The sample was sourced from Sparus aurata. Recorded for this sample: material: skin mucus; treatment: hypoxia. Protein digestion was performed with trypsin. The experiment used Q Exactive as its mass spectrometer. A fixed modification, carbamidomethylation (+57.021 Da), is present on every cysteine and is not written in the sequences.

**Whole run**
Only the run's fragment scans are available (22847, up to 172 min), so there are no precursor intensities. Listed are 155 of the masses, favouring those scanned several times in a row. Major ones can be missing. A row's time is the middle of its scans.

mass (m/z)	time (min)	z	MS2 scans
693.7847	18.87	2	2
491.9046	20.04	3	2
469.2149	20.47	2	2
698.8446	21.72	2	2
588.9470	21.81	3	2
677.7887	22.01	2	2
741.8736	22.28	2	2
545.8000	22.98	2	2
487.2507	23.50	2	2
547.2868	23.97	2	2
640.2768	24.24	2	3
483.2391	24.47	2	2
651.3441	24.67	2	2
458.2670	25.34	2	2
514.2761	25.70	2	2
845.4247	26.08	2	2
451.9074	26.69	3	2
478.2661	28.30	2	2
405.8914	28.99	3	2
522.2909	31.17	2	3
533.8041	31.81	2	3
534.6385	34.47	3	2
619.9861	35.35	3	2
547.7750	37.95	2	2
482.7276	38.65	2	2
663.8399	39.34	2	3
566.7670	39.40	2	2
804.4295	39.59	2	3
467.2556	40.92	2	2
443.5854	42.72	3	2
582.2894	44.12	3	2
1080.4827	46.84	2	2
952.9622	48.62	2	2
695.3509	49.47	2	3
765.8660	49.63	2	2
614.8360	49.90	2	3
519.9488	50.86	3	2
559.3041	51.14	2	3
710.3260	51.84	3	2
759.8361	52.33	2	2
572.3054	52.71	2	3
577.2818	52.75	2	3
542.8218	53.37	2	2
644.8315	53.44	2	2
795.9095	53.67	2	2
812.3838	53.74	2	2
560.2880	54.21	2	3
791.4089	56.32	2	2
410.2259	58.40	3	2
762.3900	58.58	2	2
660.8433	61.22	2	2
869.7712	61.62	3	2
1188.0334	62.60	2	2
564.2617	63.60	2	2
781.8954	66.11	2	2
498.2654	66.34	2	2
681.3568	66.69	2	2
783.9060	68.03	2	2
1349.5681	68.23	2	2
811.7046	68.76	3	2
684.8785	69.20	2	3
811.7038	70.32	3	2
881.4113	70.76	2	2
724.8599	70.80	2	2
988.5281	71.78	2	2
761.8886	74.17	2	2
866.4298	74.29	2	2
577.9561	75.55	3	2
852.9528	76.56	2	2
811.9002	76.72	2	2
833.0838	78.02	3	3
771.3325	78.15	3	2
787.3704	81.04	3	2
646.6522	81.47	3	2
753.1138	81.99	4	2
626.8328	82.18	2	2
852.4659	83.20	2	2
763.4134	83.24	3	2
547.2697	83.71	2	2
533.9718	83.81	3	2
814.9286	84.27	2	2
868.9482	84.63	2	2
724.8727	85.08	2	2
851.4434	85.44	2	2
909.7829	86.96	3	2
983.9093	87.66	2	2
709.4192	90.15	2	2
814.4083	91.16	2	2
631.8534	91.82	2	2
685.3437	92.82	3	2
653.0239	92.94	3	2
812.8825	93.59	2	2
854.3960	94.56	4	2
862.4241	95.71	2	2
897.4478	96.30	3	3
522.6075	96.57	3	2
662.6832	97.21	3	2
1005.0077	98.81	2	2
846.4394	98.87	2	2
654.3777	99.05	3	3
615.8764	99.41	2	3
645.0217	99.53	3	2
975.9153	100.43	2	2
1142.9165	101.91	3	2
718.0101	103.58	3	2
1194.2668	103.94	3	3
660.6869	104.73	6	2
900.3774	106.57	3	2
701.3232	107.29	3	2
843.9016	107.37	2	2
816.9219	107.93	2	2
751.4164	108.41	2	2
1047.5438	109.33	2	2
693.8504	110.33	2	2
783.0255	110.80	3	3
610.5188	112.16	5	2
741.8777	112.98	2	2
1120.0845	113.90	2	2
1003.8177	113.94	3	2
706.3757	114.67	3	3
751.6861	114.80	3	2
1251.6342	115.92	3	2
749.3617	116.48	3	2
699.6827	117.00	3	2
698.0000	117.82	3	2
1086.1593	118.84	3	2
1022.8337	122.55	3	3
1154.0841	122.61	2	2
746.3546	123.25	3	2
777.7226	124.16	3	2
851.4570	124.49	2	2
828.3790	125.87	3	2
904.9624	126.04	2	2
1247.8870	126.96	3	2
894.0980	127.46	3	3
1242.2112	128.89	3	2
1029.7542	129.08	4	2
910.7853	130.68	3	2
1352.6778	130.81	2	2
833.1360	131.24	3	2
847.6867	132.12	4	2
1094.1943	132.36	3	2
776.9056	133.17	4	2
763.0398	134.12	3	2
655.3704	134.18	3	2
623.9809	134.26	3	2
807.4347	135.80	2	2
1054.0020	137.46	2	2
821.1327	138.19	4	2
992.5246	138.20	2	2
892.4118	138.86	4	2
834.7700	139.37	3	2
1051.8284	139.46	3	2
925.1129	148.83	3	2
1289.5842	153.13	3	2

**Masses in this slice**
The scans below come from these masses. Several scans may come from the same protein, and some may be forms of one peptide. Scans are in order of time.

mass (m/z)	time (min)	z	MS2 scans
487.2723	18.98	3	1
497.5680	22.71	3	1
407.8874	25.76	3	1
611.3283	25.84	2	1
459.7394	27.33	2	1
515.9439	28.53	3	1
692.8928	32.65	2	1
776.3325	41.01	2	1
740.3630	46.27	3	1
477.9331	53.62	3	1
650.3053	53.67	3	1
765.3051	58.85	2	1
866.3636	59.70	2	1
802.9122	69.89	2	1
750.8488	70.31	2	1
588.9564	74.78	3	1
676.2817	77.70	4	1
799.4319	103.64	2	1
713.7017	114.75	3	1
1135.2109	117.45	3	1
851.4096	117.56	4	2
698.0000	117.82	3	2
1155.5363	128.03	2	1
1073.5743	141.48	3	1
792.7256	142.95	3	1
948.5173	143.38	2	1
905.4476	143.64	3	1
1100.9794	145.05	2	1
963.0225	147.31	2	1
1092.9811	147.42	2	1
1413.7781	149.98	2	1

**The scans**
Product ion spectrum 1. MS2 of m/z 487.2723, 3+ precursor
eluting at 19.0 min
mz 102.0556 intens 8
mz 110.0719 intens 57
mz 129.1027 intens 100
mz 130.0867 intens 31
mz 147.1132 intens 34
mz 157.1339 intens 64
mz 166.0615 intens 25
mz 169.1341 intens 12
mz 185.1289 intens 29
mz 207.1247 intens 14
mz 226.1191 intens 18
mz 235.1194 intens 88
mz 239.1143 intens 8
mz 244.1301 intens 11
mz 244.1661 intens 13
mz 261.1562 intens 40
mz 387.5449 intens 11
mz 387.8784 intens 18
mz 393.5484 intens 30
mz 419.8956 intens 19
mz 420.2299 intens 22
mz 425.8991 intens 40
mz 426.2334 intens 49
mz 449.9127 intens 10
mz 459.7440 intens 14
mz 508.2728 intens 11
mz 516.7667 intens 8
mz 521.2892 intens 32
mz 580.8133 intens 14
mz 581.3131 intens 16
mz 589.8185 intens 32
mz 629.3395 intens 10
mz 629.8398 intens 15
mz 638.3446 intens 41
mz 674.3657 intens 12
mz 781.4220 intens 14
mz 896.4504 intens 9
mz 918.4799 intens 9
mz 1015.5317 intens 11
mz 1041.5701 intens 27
Fragment ions: 147.1132 [y_1]; 261.1562 [y_2]; 244.1301 [y_4^2+]; 1041.5701 [y_9]; 521.2892 [y_9^2+]; 589.8185 [y_10^2+]; 393.5484 [y_10^3+]; 638.3446 [y_11^2+]; 425.8991 [y_11^3+]; 185.1289 [b_2]; 129.1027 [y_1-H2O]; 130.0867 [y_1-NH3]; 580.8133 [y_10-H2O^2+]; 629.3395 [y_11-H2O^2+]; 157.1339 [a_2]; 207.1247 [int PH-CO]; 235.1194 [int PH]; 239.1143 [int HT]; 102.0556 [Imm-E]; 110.0719 [Imm-H]; 426.2334 [y_11^3+ iso1]; 581.3131 [y_10-H2O^2+ iso1]; 629.8398 [y_11-H2O^2+ iso1]
Candidate peptides: {"IAPHTVRPTPENK": 0.99}

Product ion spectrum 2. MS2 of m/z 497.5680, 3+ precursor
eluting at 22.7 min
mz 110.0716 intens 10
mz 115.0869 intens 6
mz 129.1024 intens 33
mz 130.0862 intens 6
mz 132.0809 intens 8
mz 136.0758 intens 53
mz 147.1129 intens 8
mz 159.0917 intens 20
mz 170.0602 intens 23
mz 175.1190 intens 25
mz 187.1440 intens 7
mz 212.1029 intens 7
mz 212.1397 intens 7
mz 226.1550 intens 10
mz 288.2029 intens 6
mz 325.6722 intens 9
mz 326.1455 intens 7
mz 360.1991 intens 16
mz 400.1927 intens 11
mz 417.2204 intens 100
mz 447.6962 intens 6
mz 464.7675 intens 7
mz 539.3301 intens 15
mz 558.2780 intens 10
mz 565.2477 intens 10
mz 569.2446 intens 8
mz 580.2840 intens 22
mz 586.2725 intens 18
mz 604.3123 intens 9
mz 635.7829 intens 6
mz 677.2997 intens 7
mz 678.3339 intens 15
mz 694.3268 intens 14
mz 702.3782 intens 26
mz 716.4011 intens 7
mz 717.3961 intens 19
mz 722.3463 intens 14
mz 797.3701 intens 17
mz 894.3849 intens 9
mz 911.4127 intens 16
Fragment ions: 175.1190 [y_1]; 360.1991 [y_3]; 417.2204 [y_4]; 580.2840 [y_5]; 694.3268 [y_6]; 586.2725 [b_5]; 797.3701 [b_7]; 911.4127 [b_8]; 400.1927 [y_4-NH3]; 677.2997 [y_6-NH3]; 569.2446 [b_5-NH3]; 894.3849 [b_8-NH3]; 447.6962 [b_8-NH3^2+]; 558.2780 [a_5]; 212.1029 [int PN]; 326.1455 [int PNN]; 136.0758 [Imm-Y]; 159.0917 [Imm-W]
Candidate peptides: {"WGRGEPNNYGGQR": 0.99}

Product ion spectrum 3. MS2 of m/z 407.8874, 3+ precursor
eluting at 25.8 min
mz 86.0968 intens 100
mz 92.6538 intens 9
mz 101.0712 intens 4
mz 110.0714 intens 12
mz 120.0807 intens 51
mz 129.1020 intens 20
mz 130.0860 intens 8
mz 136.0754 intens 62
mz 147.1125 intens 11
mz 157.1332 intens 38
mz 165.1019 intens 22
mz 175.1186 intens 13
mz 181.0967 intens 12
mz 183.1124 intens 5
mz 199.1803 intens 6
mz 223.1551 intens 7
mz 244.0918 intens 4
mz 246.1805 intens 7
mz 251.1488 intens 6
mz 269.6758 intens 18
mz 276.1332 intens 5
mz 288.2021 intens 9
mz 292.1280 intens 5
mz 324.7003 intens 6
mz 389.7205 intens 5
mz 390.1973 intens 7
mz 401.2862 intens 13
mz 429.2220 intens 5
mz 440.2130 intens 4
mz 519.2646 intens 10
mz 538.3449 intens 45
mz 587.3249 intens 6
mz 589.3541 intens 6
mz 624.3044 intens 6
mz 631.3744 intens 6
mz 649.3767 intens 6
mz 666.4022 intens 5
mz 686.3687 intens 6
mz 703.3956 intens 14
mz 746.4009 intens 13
Fragment ions: 147.1125 [y_1]; 390.1973 [y_3]; 631.3744 [y_5]; 746.4009 [y_6]; 519.2646 [y_8^2+]; 129.1020 [y_1-H2O]; 130.0860 [y_1-NH3]; 429.2220 [y_7-NH3^2+]; 157.1332 [a_2]; 244.0918 [int QD]; 292.1280 [int YQ]; 86.0968 [Imm-L/I]; 101.0712 [Imm-Q]; 136.0754 [Imm-Y]
Candidate peptides: {"AIYQDLKNEK": 0.99}

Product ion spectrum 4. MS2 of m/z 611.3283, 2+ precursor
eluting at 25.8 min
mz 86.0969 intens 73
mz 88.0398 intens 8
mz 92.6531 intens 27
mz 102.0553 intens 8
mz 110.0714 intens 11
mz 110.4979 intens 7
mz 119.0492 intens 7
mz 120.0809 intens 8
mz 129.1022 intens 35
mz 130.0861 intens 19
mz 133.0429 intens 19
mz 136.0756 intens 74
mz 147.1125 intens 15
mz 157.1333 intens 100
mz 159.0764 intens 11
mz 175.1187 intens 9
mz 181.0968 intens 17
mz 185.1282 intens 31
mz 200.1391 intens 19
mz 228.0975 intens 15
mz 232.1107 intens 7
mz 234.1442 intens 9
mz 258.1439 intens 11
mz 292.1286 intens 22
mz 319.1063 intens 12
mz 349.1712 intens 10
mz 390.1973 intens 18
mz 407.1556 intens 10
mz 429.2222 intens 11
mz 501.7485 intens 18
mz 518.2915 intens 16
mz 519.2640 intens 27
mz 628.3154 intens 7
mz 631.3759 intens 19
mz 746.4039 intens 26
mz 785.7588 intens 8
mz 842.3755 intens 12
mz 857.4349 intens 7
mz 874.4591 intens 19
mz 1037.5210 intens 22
Same neutral mass as scan 3, at another charge and at about the same time. Recurring here: scan 3's y_1, y_3, y_5, y_6 and y_8^2+.
Fragment ions: 147.1125 [y_1]; 390.1973 [y_3]; 518.2915 [y_4]; 631.3759 [y_5]; 746.4039 [y_6]; 874.4591 [y_7]; 1037.5210 [y_8]; 519.2640 [y_8^2+]; 185.1282 [b_2]; 129.1022 [y_1-H2O]; 130.0861 [y_1-NH3]; 258.1439 [y_2-H2O]; 857.4349 [y_7-NH3]; 429.2222 [y_7-NH3^2+]; 157.1333 [a_2]; 292.1286 [int YQ]; 407.1556 [int YQD]; 86.0969 [Imm-L/I]; 88.0398 [Imm-D]; 102.0553 [Imm-E]; 136.0756 [Imm-Y]
Candidate peptides: {"AIYQDLKNEK": 0.99}

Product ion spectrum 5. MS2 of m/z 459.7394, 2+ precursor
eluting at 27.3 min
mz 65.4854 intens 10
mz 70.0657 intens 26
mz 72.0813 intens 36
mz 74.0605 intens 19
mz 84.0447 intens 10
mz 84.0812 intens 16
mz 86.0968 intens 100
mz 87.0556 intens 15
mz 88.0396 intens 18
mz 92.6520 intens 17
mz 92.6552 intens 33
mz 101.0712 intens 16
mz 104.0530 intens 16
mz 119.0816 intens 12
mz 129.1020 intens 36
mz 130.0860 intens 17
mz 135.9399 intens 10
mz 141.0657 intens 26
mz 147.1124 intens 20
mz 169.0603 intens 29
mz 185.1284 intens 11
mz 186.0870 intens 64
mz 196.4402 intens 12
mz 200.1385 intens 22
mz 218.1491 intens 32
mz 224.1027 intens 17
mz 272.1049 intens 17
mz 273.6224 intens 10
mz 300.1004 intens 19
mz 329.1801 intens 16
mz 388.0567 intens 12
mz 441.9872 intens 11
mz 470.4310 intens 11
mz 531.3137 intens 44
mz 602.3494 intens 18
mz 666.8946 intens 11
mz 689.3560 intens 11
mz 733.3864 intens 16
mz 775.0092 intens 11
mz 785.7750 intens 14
Fragment ions: 147.1124 [y_1]; 218.1491 [y_2]; 531.3137 [y_5]; 602.3494 [y_6]; 733.3864 [y_7]; 186.0870 [b_2]; 129.1020 [y_1-H2O]; 130.0860 [y_1-NH3]; 200.1385 [y_2-H2O]; 329.1801 [y_3-H2O]; 169.0603 [b_2-NH3]; 300.1004 [b_3-NH3]; 185.1284 [int AL]; 84.0447 [Imm-E-H2O]; 84.0812 [Imm-K-NH3]; 86.0968 [Imm-L/I]; 87.0556 [Imm-N]; 104.0530 [Imm-M]
Candidate peptides: {"ANMAALEAK": 0.99}

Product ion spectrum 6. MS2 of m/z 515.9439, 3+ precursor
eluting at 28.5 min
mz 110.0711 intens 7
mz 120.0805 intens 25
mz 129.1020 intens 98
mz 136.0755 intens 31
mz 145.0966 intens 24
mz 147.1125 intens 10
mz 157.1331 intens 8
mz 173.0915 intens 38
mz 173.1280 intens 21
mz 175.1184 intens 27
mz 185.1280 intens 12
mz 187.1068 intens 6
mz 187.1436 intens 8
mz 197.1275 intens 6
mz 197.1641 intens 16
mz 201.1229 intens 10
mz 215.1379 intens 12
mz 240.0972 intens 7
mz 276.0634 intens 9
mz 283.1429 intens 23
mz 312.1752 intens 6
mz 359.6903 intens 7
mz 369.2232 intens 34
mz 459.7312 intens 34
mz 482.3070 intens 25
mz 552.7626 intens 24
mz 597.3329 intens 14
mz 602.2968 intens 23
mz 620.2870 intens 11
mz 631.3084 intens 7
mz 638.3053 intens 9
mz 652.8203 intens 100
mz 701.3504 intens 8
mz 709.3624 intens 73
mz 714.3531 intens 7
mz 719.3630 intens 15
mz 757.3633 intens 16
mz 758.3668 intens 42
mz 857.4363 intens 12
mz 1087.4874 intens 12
Fragment ions: 175.1184 [y_1]; 359.6903 [y_5^2+]; 459.7312 [y_7^2+]; 552.7626 [y_9^2+]; 602.2968 [y_10^2+]; 652.8203 [y_11^2+]; 709.3624 [y_12^2+]; 701.3504 [y_5-NH3]; 1087.4874 [y_9-NH3]
Candidate peptides: {"KLTVADAERNCIR": 0.99}
Probable co-eluting peptide: TAVCDIPPR (2+, m/z 514.76): 173.0915 [b_2]; 369.2232 [y_3]; 482.3070 [y_4]; 597.3329 [y_5]; 757.3633 [y_6]

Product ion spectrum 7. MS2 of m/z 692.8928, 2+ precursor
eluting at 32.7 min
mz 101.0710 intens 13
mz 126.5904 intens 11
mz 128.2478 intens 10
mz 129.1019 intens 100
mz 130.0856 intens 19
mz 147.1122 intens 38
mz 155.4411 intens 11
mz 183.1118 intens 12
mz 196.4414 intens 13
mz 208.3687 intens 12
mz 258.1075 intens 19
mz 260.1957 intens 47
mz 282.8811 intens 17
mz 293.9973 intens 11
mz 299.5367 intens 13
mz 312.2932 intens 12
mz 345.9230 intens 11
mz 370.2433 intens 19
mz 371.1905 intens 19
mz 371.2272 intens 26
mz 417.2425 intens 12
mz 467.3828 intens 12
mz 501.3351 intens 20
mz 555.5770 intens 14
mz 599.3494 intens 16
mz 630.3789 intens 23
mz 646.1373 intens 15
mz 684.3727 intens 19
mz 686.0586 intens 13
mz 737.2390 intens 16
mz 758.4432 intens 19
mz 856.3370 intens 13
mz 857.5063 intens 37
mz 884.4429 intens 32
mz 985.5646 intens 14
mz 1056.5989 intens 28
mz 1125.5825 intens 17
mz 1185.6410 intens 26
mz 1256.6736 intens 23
Fragment ions: 147.1122 [y_1]; 260.1957 [y_2]; 501.3351 [y_4]; 630.3789 [y_5]; 758.4432 [y_6]; 857.5063 [y_7]; 985.5646 [y_8]; 1056.5989 [y_9]; 1185.6410 [y_10]; 1256.6736 [y_11]; 884.4429 [b_8]; 1125.5825 [b_10]; 129.1019 [y_1-H2O]; 130.0856 [y_1-NH3]; 370.2433 [y_3-H2O]; 371.2272 [y_3-NH3]; 183.1118 [b_2-NH3]; 684.3727 [precursor-NH3^2+]; 258.1075 [int QE]; 371.1905 [int QEL]; 101.0710 [Imm-Q]
Candidate peptides: {"KAEAQVQELQLK": 0.99}

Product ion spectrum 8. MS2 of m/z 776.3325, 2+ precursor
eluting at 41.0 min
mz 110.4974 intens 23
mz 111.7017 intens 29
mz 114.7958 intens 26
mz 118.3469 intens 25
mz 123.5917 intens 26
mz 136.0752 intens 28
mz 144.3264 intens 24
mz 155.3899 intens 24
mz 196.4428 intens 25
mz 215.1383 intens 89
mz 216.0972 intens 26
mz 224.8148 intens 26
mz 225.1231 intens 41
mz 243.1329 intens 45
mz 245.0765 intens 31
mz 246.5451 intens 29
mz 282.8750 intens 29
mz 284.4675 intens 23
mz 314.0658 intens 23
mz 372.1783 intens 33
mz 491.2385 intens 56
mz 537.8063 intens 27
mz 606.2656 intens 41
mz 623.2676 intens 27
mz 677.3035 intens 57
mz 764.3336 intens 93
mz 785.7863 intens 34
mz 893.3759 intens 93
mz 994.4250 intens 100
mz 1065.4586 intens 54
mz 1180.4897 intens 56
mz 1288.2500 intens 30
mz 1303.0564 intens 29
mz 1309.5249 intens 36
Fragment ions: 491.2385 [y_4]; 606.2656 [y_5]; 677.3035 [y_6]; 764.3336 [y_7]; 893.3759 [y_8]; 994.4250 [y_9]; 1065.4586 [y_10]; 1180.4897 [y_11]; 1309.5249 [y_12]; 243.1329 [b_2]; 372.1783 [b_3]; 225.1231 [b_2-H2O]; 215.1383 [a_2]; 245.0765 [int ED]
Candidate peptides: {"ELEDATESADAMNR": 0.99}

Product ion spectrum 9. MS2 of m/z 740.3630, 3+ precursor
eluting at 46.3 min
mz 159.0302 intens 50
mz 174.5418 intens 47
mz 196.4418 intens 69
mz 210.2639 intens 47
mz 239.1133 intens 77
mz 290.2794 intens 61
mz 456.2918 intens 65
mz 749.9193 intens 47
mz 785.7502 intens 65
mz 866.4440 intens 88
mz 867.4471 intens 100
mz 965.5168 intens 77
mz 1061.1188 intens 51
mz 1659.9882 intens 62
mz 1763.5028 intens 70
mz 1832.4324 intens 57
Fragment ions: 456.2918 [y_4]; 866.4440 [y_8]; 965.5168 [y_9]; 239.1133 [b_2]
Candidate peptides: {"THDLNTDQDTIVGTHDAPIR": 0.60, "another sequence or form": 0.40}

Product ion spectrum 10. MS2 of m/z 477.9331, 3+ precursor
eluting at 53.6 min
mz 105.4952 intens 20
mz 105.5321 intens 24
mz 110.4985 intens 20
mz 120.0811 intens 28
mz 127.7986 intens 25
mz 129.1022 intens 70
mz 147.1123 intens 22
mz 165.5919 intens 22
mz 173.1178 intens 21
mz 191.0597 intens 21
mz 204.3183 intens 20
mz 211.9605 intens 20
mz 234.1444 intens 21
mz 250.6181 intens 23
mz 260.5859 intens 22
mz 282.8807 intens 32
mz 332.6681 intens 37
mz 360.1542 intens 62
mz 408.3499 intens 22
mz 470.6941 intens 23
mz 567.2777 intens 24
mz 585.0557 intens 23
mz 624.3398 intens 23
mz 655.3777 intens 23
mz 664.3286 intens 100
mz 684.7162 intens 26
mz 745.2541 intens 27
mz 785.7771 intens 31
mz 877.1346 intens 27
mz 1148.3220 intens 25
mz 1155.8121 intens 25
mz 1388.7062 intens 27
Fragment ions: 147.1123 [y_1]; 234.1444 [y_2]; 567.2777 [y_5]; 664.3286 [y_6]; 332.6681 [y_6^2+]; 624.3398 [y_11^2+]; 655.3777 [b_6]; 129.1022 [y_1-H2O]; 360.1542 [int PFD]; 120.0811 [Imm-F]
Candidate peptides: {"IAKVDQIPFDASK": 0.99}

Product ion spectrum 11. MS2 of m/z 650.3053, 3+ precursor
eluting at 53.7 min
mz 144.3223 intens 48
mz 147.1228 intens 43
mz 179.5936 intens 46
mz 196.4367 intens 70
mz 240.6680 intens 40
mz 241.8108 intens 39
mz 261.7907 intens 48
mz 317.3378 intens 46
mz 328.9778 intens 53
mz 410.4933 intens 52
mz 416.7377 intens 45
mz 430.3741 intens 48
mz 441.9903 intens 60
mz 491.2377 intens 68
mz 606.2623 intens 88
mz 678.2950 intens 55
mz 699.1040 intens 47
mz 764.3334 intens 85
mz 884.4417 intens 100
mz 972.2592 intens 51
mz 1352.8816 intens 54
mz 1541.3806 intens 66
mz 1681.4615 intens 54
Against scan 8, the neutral mass is about 397.24 Da heavier. Recurring here: that scan's y_4, y_5 and y_7.
Fragment ions: 491.2377 [y_4]; 606.2623 [y_5]; 764.3334 [y_7]; 884.4417 [b_7]
Candidate peptides: {"LQRELEDATESADAMNR": 0.90}

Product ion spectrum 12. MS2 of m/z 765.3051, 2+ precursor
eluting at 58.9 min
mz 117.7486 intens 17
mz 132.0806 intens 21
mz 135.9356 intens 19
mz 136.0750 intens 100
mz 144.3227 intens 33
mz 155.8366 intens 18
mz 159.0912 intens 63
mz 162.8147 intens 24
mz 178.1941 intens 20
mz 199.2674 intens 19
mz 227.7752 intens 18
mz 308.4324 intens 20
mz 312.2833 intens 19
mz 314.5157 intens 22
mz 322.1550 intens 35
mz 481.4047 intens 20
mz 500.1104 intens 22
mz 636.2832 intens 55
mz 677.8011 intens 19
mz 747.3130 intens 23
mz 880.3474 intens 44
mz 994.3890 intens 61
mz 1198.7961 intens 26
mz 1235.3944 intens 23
Fragment ions: 636.2832 [y_5]; 880.3474 [y_7]; 994.3890 [y_8]; 747.3130 [y_6-H2O]; 136.0750 [Imm-Y]; 159.0912 [Imm-W]
Candidate peptides: {"GEYWNDEPCTMK": 0.90}

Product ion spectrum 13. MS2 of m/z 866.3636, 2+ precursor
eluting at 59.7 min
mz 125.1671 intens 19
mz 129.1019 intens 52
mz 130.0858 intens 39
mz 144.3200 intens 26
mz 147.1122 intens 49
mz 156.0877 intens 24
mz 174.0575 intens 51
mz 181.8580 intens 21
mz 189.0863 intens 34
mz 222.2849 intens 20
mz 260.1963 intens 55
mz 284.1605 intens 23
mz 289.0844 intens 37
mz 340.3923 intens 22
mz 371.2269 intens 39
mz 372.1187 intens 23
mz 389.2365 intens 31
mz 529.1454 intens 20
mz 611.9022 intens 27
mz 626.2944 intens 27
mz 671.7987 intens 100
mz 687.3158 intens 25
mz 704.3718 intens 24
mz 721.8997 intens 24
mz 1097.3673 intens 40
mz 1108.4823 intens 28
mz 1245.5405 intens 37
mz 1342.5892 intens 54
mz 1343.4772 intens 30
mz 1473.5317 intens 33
Fragment ions: 147.1122 [y_1]; 260.1963 [y_2]; 389.2365 [y_3]; 1108.4823 [y_9]; 1245.5405 [y_10]; 1342.5892 [y_11]; 671.7987 [y_11^2+]; 174.0575 [b_1]; 289.0844 [b_2]; 1343.4772 [b_11]; 129.1019 [y_1-H2O]; 130.0858 [y_1-NH3]; 371.2269 [y_3-H2O]; 372.1187 [b_3-H2O]; 1097.3673 [b_9-H2O]
Candidate peptides: {"[+42.0106]-MDTPHDCESVEEIK": 0.99}

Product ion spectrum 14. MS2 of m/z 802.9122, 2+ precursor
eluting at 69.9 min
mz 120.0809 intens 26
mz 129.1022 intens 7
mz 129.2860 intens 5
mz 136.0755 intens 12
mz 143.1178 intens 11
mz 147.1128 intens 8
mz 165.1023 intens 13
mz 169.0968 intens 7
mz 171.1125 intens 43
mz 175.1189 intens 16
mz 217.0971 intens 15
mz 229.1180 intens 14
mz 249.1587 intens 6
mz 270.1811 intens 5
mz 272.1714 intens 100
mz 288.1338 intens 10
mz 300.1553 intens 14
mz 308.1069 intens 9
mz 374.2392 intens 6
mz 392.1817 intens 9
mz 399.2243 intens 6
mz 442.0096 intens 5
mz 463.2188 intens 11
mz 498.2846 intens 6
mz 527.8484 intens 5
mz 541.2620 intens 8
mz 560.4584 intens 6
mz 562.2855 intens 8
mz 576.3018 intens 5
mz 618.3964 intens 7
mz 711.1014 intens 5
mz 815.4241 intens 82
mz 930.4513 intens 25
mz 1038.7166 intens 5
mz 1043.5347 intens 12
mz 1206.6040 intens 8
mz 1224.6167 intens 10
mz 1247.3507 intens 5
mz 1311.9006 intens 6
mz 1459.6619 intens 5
Fragment ions: 147.1128 [y_1]; 374.2392 [y_3]; 815.4241 [y_7]; 930.4513 [y_8]; 1043.5347 [y_9]; 1206.6040 [y_10]; 171.1125 [b_2]; 270.1811 [b_3]; 399.2243 [b_4]; 562.2855 [b_5]; 129.1022 [y_1-H2O]; 143.1178 [a_2]; 300.1553 [int AVE]; 392.1817 [int VEY]; 463.2188 [int AVEY]; 541.2620 [int PSQEV]; 136.0755 [Imm-Y]
Candidate peptides: {"VAVEYLDPSQEVQK": 0.99}

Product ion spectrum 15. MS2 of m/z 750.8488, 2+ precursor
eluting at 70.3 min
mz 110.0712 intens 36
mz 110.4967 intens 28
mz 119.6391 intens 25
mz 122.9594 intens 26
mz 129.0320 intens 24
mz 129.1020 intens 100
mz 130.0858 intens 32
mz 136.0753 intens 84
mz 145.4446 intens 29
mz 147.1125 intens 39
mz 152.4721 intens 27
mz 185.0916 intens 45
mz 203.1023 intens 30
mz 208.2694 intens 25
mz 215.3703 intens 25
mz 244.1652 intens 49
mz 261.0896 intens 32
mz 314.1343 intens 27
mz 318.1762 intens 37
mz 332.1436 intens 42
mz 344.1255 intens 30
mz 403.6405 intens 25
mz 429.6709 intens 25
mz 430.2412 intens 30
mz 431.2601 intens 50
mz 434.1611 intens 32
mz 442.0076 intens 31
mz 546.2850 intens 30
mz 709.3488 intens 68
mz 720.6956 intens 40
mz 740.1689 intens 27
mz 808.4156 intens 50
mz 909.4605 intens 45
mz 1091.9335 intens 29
Fragment ions: 147.1125 [y_1]; 318.1762 [y_3]; 431.2601 [y_4]; 546.2850 [y_5]; 709.3488 [y_6]; 808.4156 [y_7]; 909.4605 [y_8]; 203.1023 [b_2]; 332.1436 [b_3]; 129.1020 [y_1-H2O]; 130.0858 [y_1-NH3]; 185.0916 [b_2-H2O]; 314.1343 [b_3-H2O]; 261.0896 [int EM]; 136.0753 [Imm-Y]
Candidate peptides: {"TTEMETVYDLGNK": 0.99}

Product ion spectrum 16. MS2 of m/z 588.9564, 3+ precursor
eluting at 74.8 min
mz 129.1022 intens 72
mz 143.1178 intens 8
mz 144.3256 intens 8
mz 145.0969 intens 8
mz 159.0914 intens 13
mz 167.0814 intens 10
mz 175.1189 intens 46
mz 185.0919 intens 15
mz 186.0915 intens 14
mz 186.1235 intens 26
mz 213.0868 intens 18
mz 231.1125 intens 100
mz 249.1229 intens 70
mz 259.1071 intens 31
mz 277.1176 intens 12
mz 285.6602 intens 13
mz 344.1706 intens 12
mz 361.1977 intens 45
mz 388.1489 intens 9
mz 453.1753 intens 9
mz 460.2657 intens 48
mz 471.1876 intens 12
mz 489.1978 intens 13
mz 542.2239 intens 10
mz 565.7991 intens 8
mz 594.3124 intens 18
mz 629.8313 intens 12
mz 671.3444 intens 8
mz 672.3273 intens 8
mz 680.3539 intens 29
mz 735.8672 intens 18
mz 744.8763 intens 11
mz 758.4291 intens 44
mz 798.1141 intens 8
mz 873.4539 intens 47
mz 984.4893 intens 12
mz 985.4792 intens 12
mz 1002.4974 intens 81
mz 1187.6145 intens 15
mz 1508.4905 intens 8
Fragment ions: 175.1189 [y_1]; 361.1977 [y_2]; 460.2657 [y_3]; 758.4291 [y_6]; 873.4539 [y_7]; 1002.4974 [y_8]; 565.7991 [y_9^2+]; 1187.6145 [y_10]; 594.3124 [y_10^2+]; 629.8313 [y_11^2+]; 680.3539 [y_12^2+]; 744.8763 [y_13^2+]; 277.1176 [b_2]; 344.1706 [y_2-NH3]; 984.4893 [y_8-H2O]; 985.4792 [y_8-NH3]; 671.3444 [y_12-H2O^2+]; 735.8672 [y_13-H2O^2+]; 259.1071 [b_2-H2O]; 388.1489 [b_3-H2O]; 489.1978 [b_4-H2O]; 249.1229 [a_2]; 186.1235 [int GK]; 159.0914 [Imm-W]
Candidate peptides: {"EFETAGKEDGLQVWR": 0.99}

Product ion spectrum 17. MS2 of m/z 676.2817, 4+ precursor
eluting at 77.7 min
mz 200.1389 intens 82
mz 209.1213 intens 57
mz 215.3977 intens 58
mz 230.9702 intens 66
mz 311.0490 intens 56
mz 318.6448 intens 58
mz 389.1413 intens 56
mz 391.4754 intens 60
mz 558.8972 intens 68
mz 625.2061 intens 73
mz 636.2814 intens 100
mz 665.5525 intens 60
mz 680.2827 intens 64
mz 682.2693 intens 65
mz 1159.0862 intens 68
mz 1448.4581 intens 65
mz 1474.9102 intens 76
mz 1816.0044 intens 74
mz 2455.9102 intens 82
Fragment ions: 636.2814 [y_5]; 318.6448 [y_5^2+]; 680.2827 [b_11^2+]; 625.2061 [b_5-H2O]
Candidate peptides: {"EDCTHINFRGEYWNDEPCTMK": 0.60, "another sequence or form": 0.40}

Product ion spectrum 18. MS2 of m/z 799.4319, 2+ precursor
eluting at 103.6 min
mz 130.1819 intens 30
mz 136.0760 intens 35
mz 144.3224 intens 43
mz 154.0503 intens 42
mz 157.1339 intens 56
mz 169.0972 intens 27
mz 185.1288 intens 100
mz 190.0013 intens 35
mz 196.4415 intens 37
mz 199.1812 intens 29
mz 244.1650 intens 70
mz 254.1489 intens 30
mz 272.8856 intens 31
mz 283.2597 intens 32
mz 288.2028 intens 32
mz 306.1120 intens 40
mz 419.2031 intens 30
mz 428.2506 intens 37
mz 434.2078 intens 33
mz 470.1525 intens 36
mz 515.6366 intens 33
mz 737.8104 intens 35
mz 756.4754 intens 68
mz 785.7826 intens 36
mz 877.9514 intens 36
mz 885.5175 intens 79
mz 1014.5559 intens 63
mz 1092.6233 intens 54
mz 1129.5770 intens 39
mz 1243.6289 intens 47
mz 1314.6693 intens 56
Fragment ions: 288.2028 [y_2]; 756.4754 [y_6]; 885.5175 [y_7]; 1014.5559 [y_8]; 1129.5770 [y_9]; 1243.6289 [y_10]; 1314.6693 [y_11]; 185.1288 [b_2]; 157.1339 [a_2]
Candidate peptides: {"LAVANDEELNQLLR": 0.99}

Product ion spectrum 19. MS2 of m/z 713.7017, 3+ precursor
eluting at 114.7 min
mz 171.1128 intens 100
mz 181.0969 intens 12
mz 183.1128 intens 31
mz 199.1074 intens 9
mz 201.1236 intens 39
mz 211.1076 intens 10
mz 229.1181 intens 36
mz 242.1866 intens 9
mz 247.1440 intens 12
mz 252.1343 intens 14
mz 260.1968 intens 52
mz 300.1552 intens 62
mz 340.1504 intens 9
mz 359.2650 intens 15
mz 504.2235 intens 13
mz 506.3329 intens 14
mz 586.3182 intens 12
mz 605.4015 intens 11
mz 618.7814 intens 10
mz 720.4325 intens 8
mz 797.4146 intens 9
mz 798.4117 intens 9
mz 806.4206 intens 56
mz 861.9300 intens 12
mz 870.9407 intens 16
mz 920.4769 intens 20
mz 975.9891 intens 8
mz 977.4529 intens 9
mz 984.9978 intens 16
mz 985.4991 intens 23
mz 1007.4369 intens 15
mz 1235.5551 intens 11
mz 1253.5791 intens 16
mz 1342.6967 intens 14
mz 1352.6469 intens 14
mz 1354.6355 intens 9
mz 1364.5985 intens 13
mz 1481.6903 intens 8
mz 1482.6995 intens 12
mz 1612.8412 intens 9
Fragment ions: nothing assigned
Candidate peptides: no reliable match

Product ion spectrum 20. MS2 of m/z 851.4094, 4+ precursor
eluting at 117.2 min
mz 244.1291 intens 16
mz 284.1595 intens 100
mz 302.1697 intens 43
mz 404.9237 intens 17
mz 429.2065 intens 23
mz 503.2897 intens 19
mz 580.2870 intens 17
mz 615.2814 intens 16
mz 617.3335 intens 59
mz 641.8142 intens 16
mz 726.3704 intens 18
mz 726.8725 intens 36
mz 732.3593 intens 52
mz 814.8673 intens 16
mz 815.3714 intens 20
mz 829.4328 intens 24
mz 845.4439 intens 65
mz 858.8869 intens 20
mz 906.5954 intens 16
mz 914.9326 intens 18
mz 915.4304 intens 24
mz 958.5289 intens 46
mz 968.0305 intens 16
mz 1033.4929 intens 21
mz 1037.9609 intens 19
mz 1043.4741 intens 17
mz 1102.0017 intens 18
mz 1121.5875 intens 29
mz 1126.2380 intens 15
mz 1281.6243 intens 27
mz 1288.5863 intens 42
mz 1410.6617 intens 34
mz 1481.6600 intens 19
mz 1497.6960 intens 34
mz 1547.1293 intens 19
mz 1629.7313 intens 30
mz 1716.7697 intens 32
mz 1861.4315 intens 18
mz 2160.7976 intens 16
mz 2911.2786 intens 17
Fragment ions: 503.2897 [y_5]; 617.3335 [y_6]; 732.3593 [y_7]; 845.4439 [y_8]; 958.5289 [y_9]; 1121.5875 [y_10]; 1281.6243 [y_11]; 1410.6617 [y_12]; 1497.6960 [y_13]; 814.8673 [y_14^2+]; 914.9326 [y_16^2+]; 302.1697 [b_3]; 829.4328 [b_8]; 284.1595 [b_3-H2O]; 244.1291 [int DK]; 429.2065 [int ADKN]; 615.2814 [int PFQQN]; 815.3714 [y_14^2+ iso1]; 915.4304 [y_16^2+ iso1]
Candidate peptides: {"TTVVADKNPFQQNMLSMSECYILDNGGNKK": 0.90}

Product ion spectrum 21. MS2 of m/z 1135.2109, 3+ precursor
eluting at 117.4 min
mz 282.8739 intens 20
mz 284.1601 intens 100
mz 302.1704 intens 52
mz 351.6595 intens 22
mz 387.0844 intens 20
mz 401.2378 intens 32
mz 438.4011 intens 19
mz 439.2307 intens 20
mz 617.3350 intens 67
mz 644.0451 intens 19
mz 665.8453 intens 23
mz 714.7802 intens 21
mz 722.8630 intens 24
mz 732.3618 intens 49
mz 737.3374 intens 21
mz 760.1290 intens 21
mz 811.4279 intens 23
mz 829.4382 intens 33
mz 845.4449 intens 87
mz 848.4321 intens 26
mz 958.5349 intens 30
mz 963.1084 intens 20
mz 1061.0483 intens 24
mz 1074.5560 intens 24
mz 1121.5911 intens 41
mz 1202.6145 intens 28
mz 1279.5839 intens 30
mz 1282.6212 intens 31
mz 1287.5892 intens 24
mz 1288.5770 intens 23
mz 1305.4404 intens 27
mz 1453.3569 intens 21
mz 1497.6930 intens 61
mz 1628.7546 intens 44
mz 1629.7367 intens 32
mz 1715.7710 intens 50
Fragment ions: 617.3350 [y_6]; 732.3618 [y_7]; 845.4449 [y_8]; 958.5349 [y_9]; 1121.5911 [y_10]; 1497.6930 [y_13]; 1715.7710 [y_15]; 1287.5892 [y_22^2+]; 302.1704 [b_3]; 401.2378 [b_4]; 829.4382 [b_8]; 1279.5839 [b_22^2+]; 284.1601 [b_3-H2O]; 811.4279 [b_8-H2O]
Candidate peptides: {"TTVVADKNPFQQNMLSMSECYILDNGGNKK as its M+1 isotope": 0.90}

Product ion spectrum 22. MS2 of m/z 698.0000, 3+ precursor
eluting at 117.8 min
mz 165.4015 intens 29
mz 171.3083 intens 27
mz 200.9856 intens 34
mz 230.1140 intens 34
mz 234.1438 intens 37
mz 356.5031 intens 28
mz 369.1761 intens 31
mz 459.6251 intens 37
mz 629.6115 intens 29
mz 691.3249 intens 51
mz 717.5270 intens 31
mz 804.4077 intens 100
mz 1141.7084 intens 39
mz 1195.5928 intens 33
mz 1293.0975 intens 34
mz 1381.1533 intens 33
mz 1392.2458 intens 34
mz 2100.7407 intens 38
Fragment ions: 234.1438 [y_2]; 691.3249 [y_6]; 804.4077 [y_7]; 230.1140 [b_2]
Candidate peptides: {"TQSELENVNCILNDVESK": 0.60, "another sequence or form": 0.40}

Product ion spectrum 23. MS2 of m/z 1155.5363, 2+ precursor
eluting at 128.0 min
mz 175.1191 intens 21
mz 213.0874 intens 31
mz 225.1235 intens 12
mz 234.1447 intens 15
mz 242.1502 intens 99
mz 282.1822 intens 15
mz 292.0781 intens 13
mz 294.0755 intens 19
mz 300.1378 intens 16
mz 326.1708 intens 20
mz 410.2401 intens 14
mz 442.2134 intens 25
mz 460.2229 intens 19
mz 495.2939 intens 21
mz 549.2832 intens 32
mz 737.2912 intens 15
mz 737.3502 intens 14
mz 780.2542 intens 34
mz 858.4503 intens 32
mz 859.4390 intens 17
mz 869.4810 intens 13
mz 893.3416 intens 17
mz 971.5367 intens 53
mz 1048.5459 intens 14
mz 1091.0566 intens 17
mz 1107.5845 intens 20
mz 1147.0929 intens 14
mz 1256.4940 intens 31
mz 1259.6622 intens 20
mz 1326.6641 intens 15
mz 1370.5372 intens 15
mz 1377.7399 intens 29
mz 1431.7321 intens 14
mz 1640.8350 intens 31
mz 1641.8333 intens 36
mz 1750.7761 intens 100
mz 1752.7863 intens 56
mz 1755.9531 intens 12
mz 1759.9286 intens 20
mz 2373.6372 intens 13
Fragment ions: 294.0755 [y_2]; 780.2542 [y_6]; 893.3416 [y_7]; 1256.4940 [y_10]; 1370.5372 [y_11]; 1750.7761 [y_15]; 242.1502 [b_2]; 460.2229 [b_4]; 225.1235 [b_2-NH3]; 442.2134 [b_4-H2O]; 495.2939 [int PGILN]
Candidate peptides: {"IQMSVPGILNPHEIPEEMCD as its M+1 isotope": 0.55, "LQMSVPGILNPHELPEEMCD as its M+1 isotope": 0.35}
I/L variants: identical fragment masses.

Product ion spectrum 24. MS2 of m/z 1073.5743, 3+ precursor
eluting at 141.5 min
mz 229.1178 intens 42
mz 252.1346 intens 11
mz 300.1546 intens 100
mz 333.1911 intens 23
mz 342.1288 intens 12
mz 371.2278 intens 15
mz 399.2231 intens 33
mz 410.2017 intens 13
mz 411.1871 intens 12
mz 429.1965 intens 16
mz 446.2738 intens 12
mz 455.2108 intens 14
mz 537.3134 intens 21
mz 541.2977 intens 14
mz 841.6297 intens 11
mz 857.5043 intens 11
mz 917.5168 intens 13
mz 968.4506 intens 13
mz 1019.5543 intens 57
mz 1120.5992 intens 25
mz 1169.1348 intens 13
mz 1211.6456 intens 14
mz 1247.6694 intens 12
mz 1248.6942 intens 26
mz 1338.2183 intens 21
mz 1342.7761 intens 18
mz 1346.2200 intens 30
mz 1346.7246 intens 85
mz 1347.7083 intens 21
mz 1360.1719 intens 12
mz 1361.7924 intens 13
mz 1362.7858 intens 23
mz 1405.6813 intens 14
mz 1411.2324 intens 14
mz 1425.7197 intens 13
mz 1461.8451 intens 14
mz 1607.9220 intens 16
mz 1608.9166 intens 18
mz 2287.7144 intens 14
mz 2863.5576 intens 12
Fragment ions: 333.1911 [y_2]; 446.2738 [y_3]; 1019.5543 [y_8]; 1120.5992 [y_9]; 1248.6942 [y_10]; 1607.9220 [y_13]; 1211.6456 [y_21^2+]; 1346.2200 [y_24^2+]; 300.1546 [b_3]; 399.2231 [b_4]; 371.2278 [a_4]; 229.1178 [int VE]; 455.2108 [int EVEP]; 541.2977 [int PTASAL]; 1346.7246 [y_24^2+ iso1]; 1608.9166 [y_13 iso1]
Candidate peptides: {"AVEVEPTASALNTNDVFVLKTPEALYLWK": 0.90}

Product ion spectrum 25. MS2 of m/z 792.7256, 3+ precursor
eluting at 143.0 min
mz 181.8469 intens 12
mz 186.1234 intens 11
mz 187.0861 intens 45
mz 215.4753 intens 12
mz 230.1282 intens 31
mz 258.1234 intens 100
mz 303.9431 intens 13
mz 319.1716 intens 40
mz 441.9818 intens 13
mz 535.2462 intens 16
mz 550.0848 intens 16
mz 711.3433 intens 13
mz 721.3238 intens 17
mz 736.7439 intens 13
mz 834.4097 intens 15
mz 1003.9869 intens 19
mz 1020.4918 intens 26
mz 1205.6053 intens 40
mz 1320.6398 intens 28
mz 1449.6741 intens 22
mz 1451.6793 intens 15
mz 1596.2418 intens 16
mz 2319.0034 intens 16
Fragment ions: 319.1716 [y_3]; 535.2462 [y_5]; 721.3238 [y_6]; 834.4097 [y_7]; 1020.4918 [y_8]; 1205.6053 [y_10]; 1320.6398 [y_11]; 1449.6741 [y_12]; 258.1234 [b_2]; 230.1282 [a_2]; 186.1234 [int GK]
Candidate peptides: {"AWIGLSDAIEDGKWLWTDGSR": 0.90}

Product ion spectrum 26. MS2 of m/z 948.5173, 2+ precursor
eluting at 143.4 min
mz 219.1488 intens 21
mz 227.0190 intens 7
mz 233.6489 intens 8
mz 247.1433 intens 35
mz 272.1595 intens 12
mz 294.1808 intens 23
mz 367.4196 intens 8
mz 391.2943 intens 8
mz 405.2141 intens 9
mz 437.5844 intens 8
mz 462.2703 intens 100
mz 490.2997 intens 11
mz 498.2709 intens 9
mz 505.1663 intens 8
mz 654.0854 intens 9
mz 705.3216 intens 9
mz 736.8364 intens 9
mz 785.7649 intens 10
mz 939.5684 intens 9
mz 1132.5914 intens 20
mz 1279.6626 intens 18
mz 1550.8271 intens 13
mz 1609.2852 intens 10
Fragment ions: 294.1808 [y_2]; 462.2703 [y_4]; 1132.5914 [y_10]; 1279.6626 [y_11]; 1550.8271 [y_14]; 247.1433 [b_2]; 219.1488 [a_2]; 272.1595 [int TGL]; 405.2141 [int FVTG]
Candidate peptides: {"VFVTGLFSLNQDIPAFK": 0.90}

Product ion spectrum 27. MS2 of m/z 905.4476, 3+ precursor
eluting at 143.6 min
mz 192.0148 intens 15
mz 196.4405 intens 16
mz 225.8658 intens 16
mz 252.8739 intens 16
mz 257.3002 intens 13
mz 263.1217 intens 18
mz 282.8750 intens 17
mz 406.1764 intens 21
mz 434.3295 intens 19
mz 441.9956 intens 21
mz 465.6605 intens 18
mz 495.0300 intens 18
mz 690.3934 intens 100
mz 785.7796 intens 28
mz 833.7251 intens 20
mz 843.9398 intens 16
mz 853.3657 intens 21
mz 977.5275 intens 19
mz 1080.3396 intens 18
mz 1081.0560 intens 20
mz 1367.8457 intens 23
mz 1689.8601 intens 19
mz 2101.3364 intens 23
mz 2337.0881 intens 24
Fragment ions: 690.3934 [y_6]; 406.1764 [b_3]; 853.3657 [b_6]
Candidate peptides: {"[-17.0265]-QFFFNWLDKDESTGPTKPFITGR": 0.60, "another sequence or form": 0.40}

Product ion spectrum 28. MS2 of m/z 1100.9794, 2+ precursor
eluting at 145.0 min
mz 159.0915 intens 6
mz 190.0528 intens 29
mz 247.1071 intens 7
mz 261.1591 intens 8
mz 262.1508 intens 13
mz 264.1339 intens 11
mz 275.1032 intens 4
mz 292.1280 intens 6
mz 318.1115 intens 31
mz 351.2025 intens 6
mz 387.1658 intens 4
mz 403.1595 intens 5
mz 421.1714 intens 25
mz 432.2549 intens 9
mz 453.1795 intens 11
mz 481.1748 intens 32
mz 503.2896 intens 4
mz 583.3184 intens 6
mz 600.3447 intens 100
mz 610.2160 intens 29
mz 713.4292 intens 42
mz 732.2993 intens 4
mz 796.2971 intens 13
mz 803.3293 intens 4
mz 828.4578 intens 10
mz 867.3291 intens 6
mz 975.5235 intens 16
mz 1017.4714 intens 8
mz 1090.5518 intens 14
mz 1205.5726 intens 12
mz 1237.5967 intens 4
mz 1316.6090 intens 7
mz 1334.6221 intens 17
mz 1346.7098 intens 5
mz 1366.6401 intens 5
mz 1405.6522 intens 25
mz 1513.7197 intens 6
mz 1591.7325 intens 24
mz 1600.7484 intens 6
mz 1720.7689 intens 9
Fragment ions: 262.1508 [y_2]; 432.2549 [y_4]; 503.2896 [y_5]; 600.3447 [y_6]; 713.4292 [y_7]; 828.4578 [y_8]; 975.5235 [y_9]; 1090.5518 [y_10]; 1205.5726 [y_11]; 1334.6221 [y_12]; 1405.6522 [y_13]; 1591.7325 [y_14]; 1720.7689 [y_15]; 190.0528 [b_1]; 318.1115 [b_2]; 481.1748 [b_3]; 610.2160 [b_4]; 796.2971 [b_5]; 867.3291 [b_6]; 583.3184 [y_6-NH3]; 1316.6090 [y_12-H2O]; 732.2993 [b_5-CH4SO]; 803.3293 [b_6-CH4SO]; 453.1795 [a_3]; 264.1339 [int QY-CO]; 292.1280 [int QY]; 387.1658 [int EWA]; 403.1595 [int QYE-H2O]; 421.1714 [int QYE]; 159.0915 [Imm-W]
Candidate peptides: {"[+42.0106]-M[+15.9949]QYEWAEDDFDLPAGLSR": 0.99}

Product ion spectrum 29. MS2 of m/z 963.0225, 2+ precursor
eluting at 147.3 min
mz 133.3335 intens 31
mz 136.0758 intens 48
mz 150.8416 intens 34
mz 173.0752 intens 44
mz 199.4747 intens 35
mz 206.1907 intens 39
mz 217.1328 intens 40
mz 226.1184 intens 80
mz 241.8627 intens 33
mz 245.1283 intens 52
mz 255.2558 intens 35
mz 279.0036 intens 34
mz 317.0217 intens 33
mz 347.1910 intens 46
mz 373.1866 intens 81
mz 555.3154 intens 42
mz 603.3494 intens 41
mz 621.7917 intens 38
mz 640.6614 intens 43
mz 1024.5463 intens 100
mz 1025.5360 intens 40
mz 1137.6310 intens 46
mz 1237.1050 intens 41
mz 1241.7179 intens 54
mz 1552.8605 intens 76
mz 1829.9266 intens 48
Fragment ions: 347.1910 [y_3]; 1241.7179 [y_12]; 1552.8605 [y_15]; 245.1283 [b_2]; 373.1866 [b_3]; 1024.5463 [b_10]; 1137.6310 [b_11]; 217.1328 [a_2]; 226.1184 [int PQ]
Candidate peptides: {"FPQPDVVVAALQEALKAE": 0.90}

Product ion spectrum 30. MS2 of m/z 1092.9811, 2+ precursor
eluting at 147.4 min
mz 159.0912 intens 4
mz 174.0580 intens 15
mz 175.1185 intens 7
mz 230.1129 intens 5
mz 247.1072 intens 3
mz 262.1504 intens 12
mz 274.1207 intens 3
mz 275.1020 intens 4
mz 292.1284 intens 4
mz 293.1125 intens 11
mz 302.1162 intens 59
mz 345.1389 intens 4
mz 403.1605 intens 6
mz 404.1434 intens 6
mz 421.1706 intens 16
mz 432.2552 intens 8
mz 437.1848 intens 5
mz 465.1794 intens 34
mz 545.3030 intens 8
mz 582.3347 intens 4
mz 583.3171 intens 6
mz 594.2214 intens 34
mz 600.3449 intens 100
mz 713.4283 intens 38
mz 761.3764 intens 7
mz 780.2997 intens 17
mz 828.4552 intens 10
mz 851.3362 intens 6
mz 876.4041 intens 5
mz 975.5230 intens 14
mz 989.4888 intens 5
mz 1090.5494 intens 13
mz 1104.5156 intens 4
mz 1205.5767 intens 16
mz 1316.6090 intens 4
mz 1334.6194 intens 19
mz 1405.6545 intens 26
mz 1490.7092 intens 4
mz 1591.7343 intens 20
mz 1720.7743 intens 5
Against scan 28, this peptide measures about 16.00 Da lighter. The peaks in common include that scan's y_8, y_9, y_10, y_11, y_12, y_13, y_14 and y_15. Moved by the same mass: scan 28's b_1 to 174.0580, b_2 to 302.1162, b_3 to 465.1794, b_4 to 594.2214, b_5 to 780.2997.
Fragment ions: 175.1185 [y_1]; 262.1504 [y_2]; 432.2552 [y_4]; 600.3449 [y_6]; 713.4283 [y_7]; 828.4552 [y_8]; 975.5230 [y_9]; 1090.5494 [y_10]; 1205.5767 [y_11]; 1334.6194 [y_12]; 1405.6545 [y_13]; 1591.7343 [y_14]; 1720.7743 [y_15]; 174.0580 [b_1]; 302.1162 [b_2]; 465.1794 [b_3]; 594.2214 [b_4]; 780.2997 [b_5]; 851.3362 [b_6]; 582.3347 [y_6-H2O]; 583.3171 [y_6-NH3]; 1316.6090 [y_12-H2O]; 274.1207 [a_2]; 437.1848 [a_3]; 275.1020 [int YE-H2O]; 292.1284 [int QY]; 293.1125 [int YE]; 403.1605 [int QYE-H2O]; 421.1706 [int QYE]; 159.0912 [Imm-W]
Candidate peptides: {"[+42.0106]-MQYEWAEDDFDLPAGLSR": 0.99}

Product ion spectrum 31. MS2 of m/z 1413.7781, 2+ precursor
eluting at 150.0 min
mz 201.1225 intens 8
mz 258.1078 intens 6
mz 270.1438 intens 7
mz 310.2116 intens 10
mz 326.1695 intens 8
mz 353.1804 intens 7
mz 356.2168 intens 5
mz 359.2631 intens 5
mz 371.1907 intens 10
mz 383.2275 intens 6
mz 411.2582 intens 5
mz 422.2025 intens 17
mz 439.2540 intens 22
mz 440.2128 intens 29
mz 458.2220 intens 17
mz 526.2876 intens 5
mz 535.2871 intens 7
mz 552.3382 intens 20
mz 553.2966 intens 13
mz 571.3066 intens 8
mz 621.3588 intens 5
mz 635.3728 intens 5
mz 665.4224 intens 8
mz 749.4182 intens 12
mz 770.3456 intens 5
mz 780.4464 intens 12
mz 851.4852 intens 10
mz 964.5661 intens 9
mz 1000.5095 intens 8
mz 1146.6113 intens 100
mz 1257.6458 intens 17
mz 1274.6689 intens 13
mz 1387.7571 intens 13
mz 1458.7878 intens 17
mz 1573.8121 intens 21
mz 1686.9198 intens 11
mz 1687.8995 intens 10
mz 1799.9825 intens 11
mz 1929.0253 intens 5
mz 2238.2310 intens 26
Fragment ions: 359.2631 [y_3]; 635.3728 [y_5]; 749.4182 [y_6]; 1146.6113 [y_10]; 1274.6689 [y_11]; 1387.7571 [y_12]; 1458.7878 [y_13]; 1573.8121 [y_14]; 1799.9825 [y_16]; 1929.0253 [y_17]; 2238.2310 [y_20]; 201.1225 [b_2]; 1257.6458 [y_11-NH3]; 270.1438 [b_3-H2O]; 371.1907 [b_4-H2O]; 458.2220 [b_5-H2O]; 571.3066 [b_6-H2O]; 310.2116 [int IPV]; 356.2168 [int LEL]; 439.2540 [int PVLE]; 552.3382 [int PVLEL]; 665.4224 [int PVLELI]
Candidate peptides: {"SISTSIPVLELIDALQPNSVNFELVK": 0.99}

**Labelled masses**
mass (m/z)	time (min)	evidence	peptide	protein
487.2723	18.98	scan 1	IAPHTVRPTPENK	znf185
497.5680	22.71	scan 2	WGRGEPNNYGGQR	a variant or close relative of Galactose-specific lectin nattectin-like (A0A671YZV5)
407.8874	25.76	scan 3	AIYQDLKNEK	Plastin-3 (A0A671WPF7)
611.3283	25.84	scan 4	AIYQDLKNEK	Plastin-3 (A0A671WPF7)
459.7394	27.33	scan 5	ANMAALEAK	MYH9
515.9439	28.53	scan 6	KLTVADAERNCIR	Galactose-specific lectin nattectin-like (A0A671YZV5)
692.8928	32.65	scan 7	KAEAQVQELQLK	MYH9
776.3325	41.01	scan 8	ELEDATESADAMNR	MYH9
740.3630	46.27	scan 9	THDLNTDQDTIVGTHDAPIR (uncertain)	BUB3, if the peptide is right
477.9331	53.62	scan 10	IAKVDQIPFDASK	scinla
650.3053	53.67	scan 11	LQRELEDATESADAMNR	MYH9
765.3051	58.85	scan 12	GEYWNDEPCTMK	a variant or close relative of Galactose-specific lectin nattectin-like (A0A671YZV5)
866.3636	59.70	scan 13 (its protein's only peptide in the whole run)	[+42.0106]-MDTPHDCESVEEIK	IRG-type G domain-containing protein (A0A671U8Q7) (rests on one peptide)
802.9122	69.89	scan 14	VAVEYLDPSQEVQK	BUB3
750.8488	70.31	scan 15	TTEMETVYDLGNK	RUVBL2
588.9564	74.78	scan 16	EFETAGKEDGLQVWR	scinla
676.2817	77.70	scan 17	EDCTHINFRGEYWNDEPCTMK (uncertain)	a variant or close relative of Galactose-specific lectin nattectin-like (A0A671YZV5), if the peptide is right
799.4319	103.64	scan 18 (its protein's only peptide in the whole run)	LAVANDEELNQLLR	MACROH2A2 (rests on one peptide)
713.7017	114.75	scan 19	not assigned	-
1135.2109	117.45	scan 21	TTVVADKNPFQQNMLSMSECYILDNGGNKK as its M+1 isotope	scinla
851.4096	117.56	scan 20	TTVVADKNPFQQNMLSMSECYILDNGGNKK	scinla
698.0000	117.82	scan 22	TQSELENVNCILNDVESK (uncertain)	MYH9, if the peptide is right
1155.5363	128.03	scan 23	IQMSVPGILNPHEIPEEMCD as its M+1 isotope (I or L uncertain)	XPO1
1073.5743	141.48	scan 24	AVEVEPTASALNTNDVFVLKTPEALYLWK	scinla
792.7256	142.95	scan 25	AWIGLSDAIEDGKWLWTDGSR	Galactose-specific lectin nattectin-like (A0A671YZV5)
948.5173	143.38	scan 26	VFVTGLFSLNQDIPAFK	XPO1
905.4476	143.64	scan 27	[-17.0265]-QFFFNWLDKDESTGPTKPFITGR (uncertain)	scinla, if the peptide is right
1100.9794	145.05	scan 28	[+42.0106]-M[+15.9949]QYEWAEDDFDLPAGLSR	Grass carp reovirus (GCRV)-induced gene 2i (A0A671XFE0)
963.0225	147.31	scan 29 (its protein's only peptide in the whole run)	FPQPDVVVAALQEALKAE	Selenoprotein H (A0A671UXY9) (rests on one peptide)
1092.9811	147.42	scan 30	[+42.0106]-MQYEWAEDDFDLPAGLSR	Grass carp reovirus (GCRV)-induced gene 2i (A0A671XFE0)
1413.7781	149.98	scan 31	SISTSIPVLELIDALQPNSVNFELVK	Plastin-3 (A0A671WPF7)

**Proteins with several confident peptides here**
- Scans 2, 6, 12 and 25: 4 peptides of Galactose-specific lectin nattectin-like (LOC115585363, A0A671YZV5) or of its close relatives. Scan 17 may belong here too.
- Scans 3, 4 and 31: 2 peptides of Plastin-3 (LOC115568982, A0A671WPF7). These scans cover residues 57-66 and 530-555 of its 612 residues.
- Scans 5, 7, 8 and 11: 4 peptides of Myosin-9 (MYH9, A0A671YF98). These scans cover residues 1253-1264, 1811-1819 and 1900-1916 of its 1961 residues. Scan 22 may belong here too.
- Scans 10, 16, 20, 21 and 24: 4 peptides of Scinderin like a (scinla, A0A671V0U3). These scans cover residues 6-20, 241-270, 342-354 and 506-534 of its 716 residues. Scan 27 may belong here too.
- Scans 23 and 26: 2 peptides of Exportin-1 (XPO1, A0A671VQ77). These scans cover residues 1004-1020 and 1060-1079 of its 1079 residues.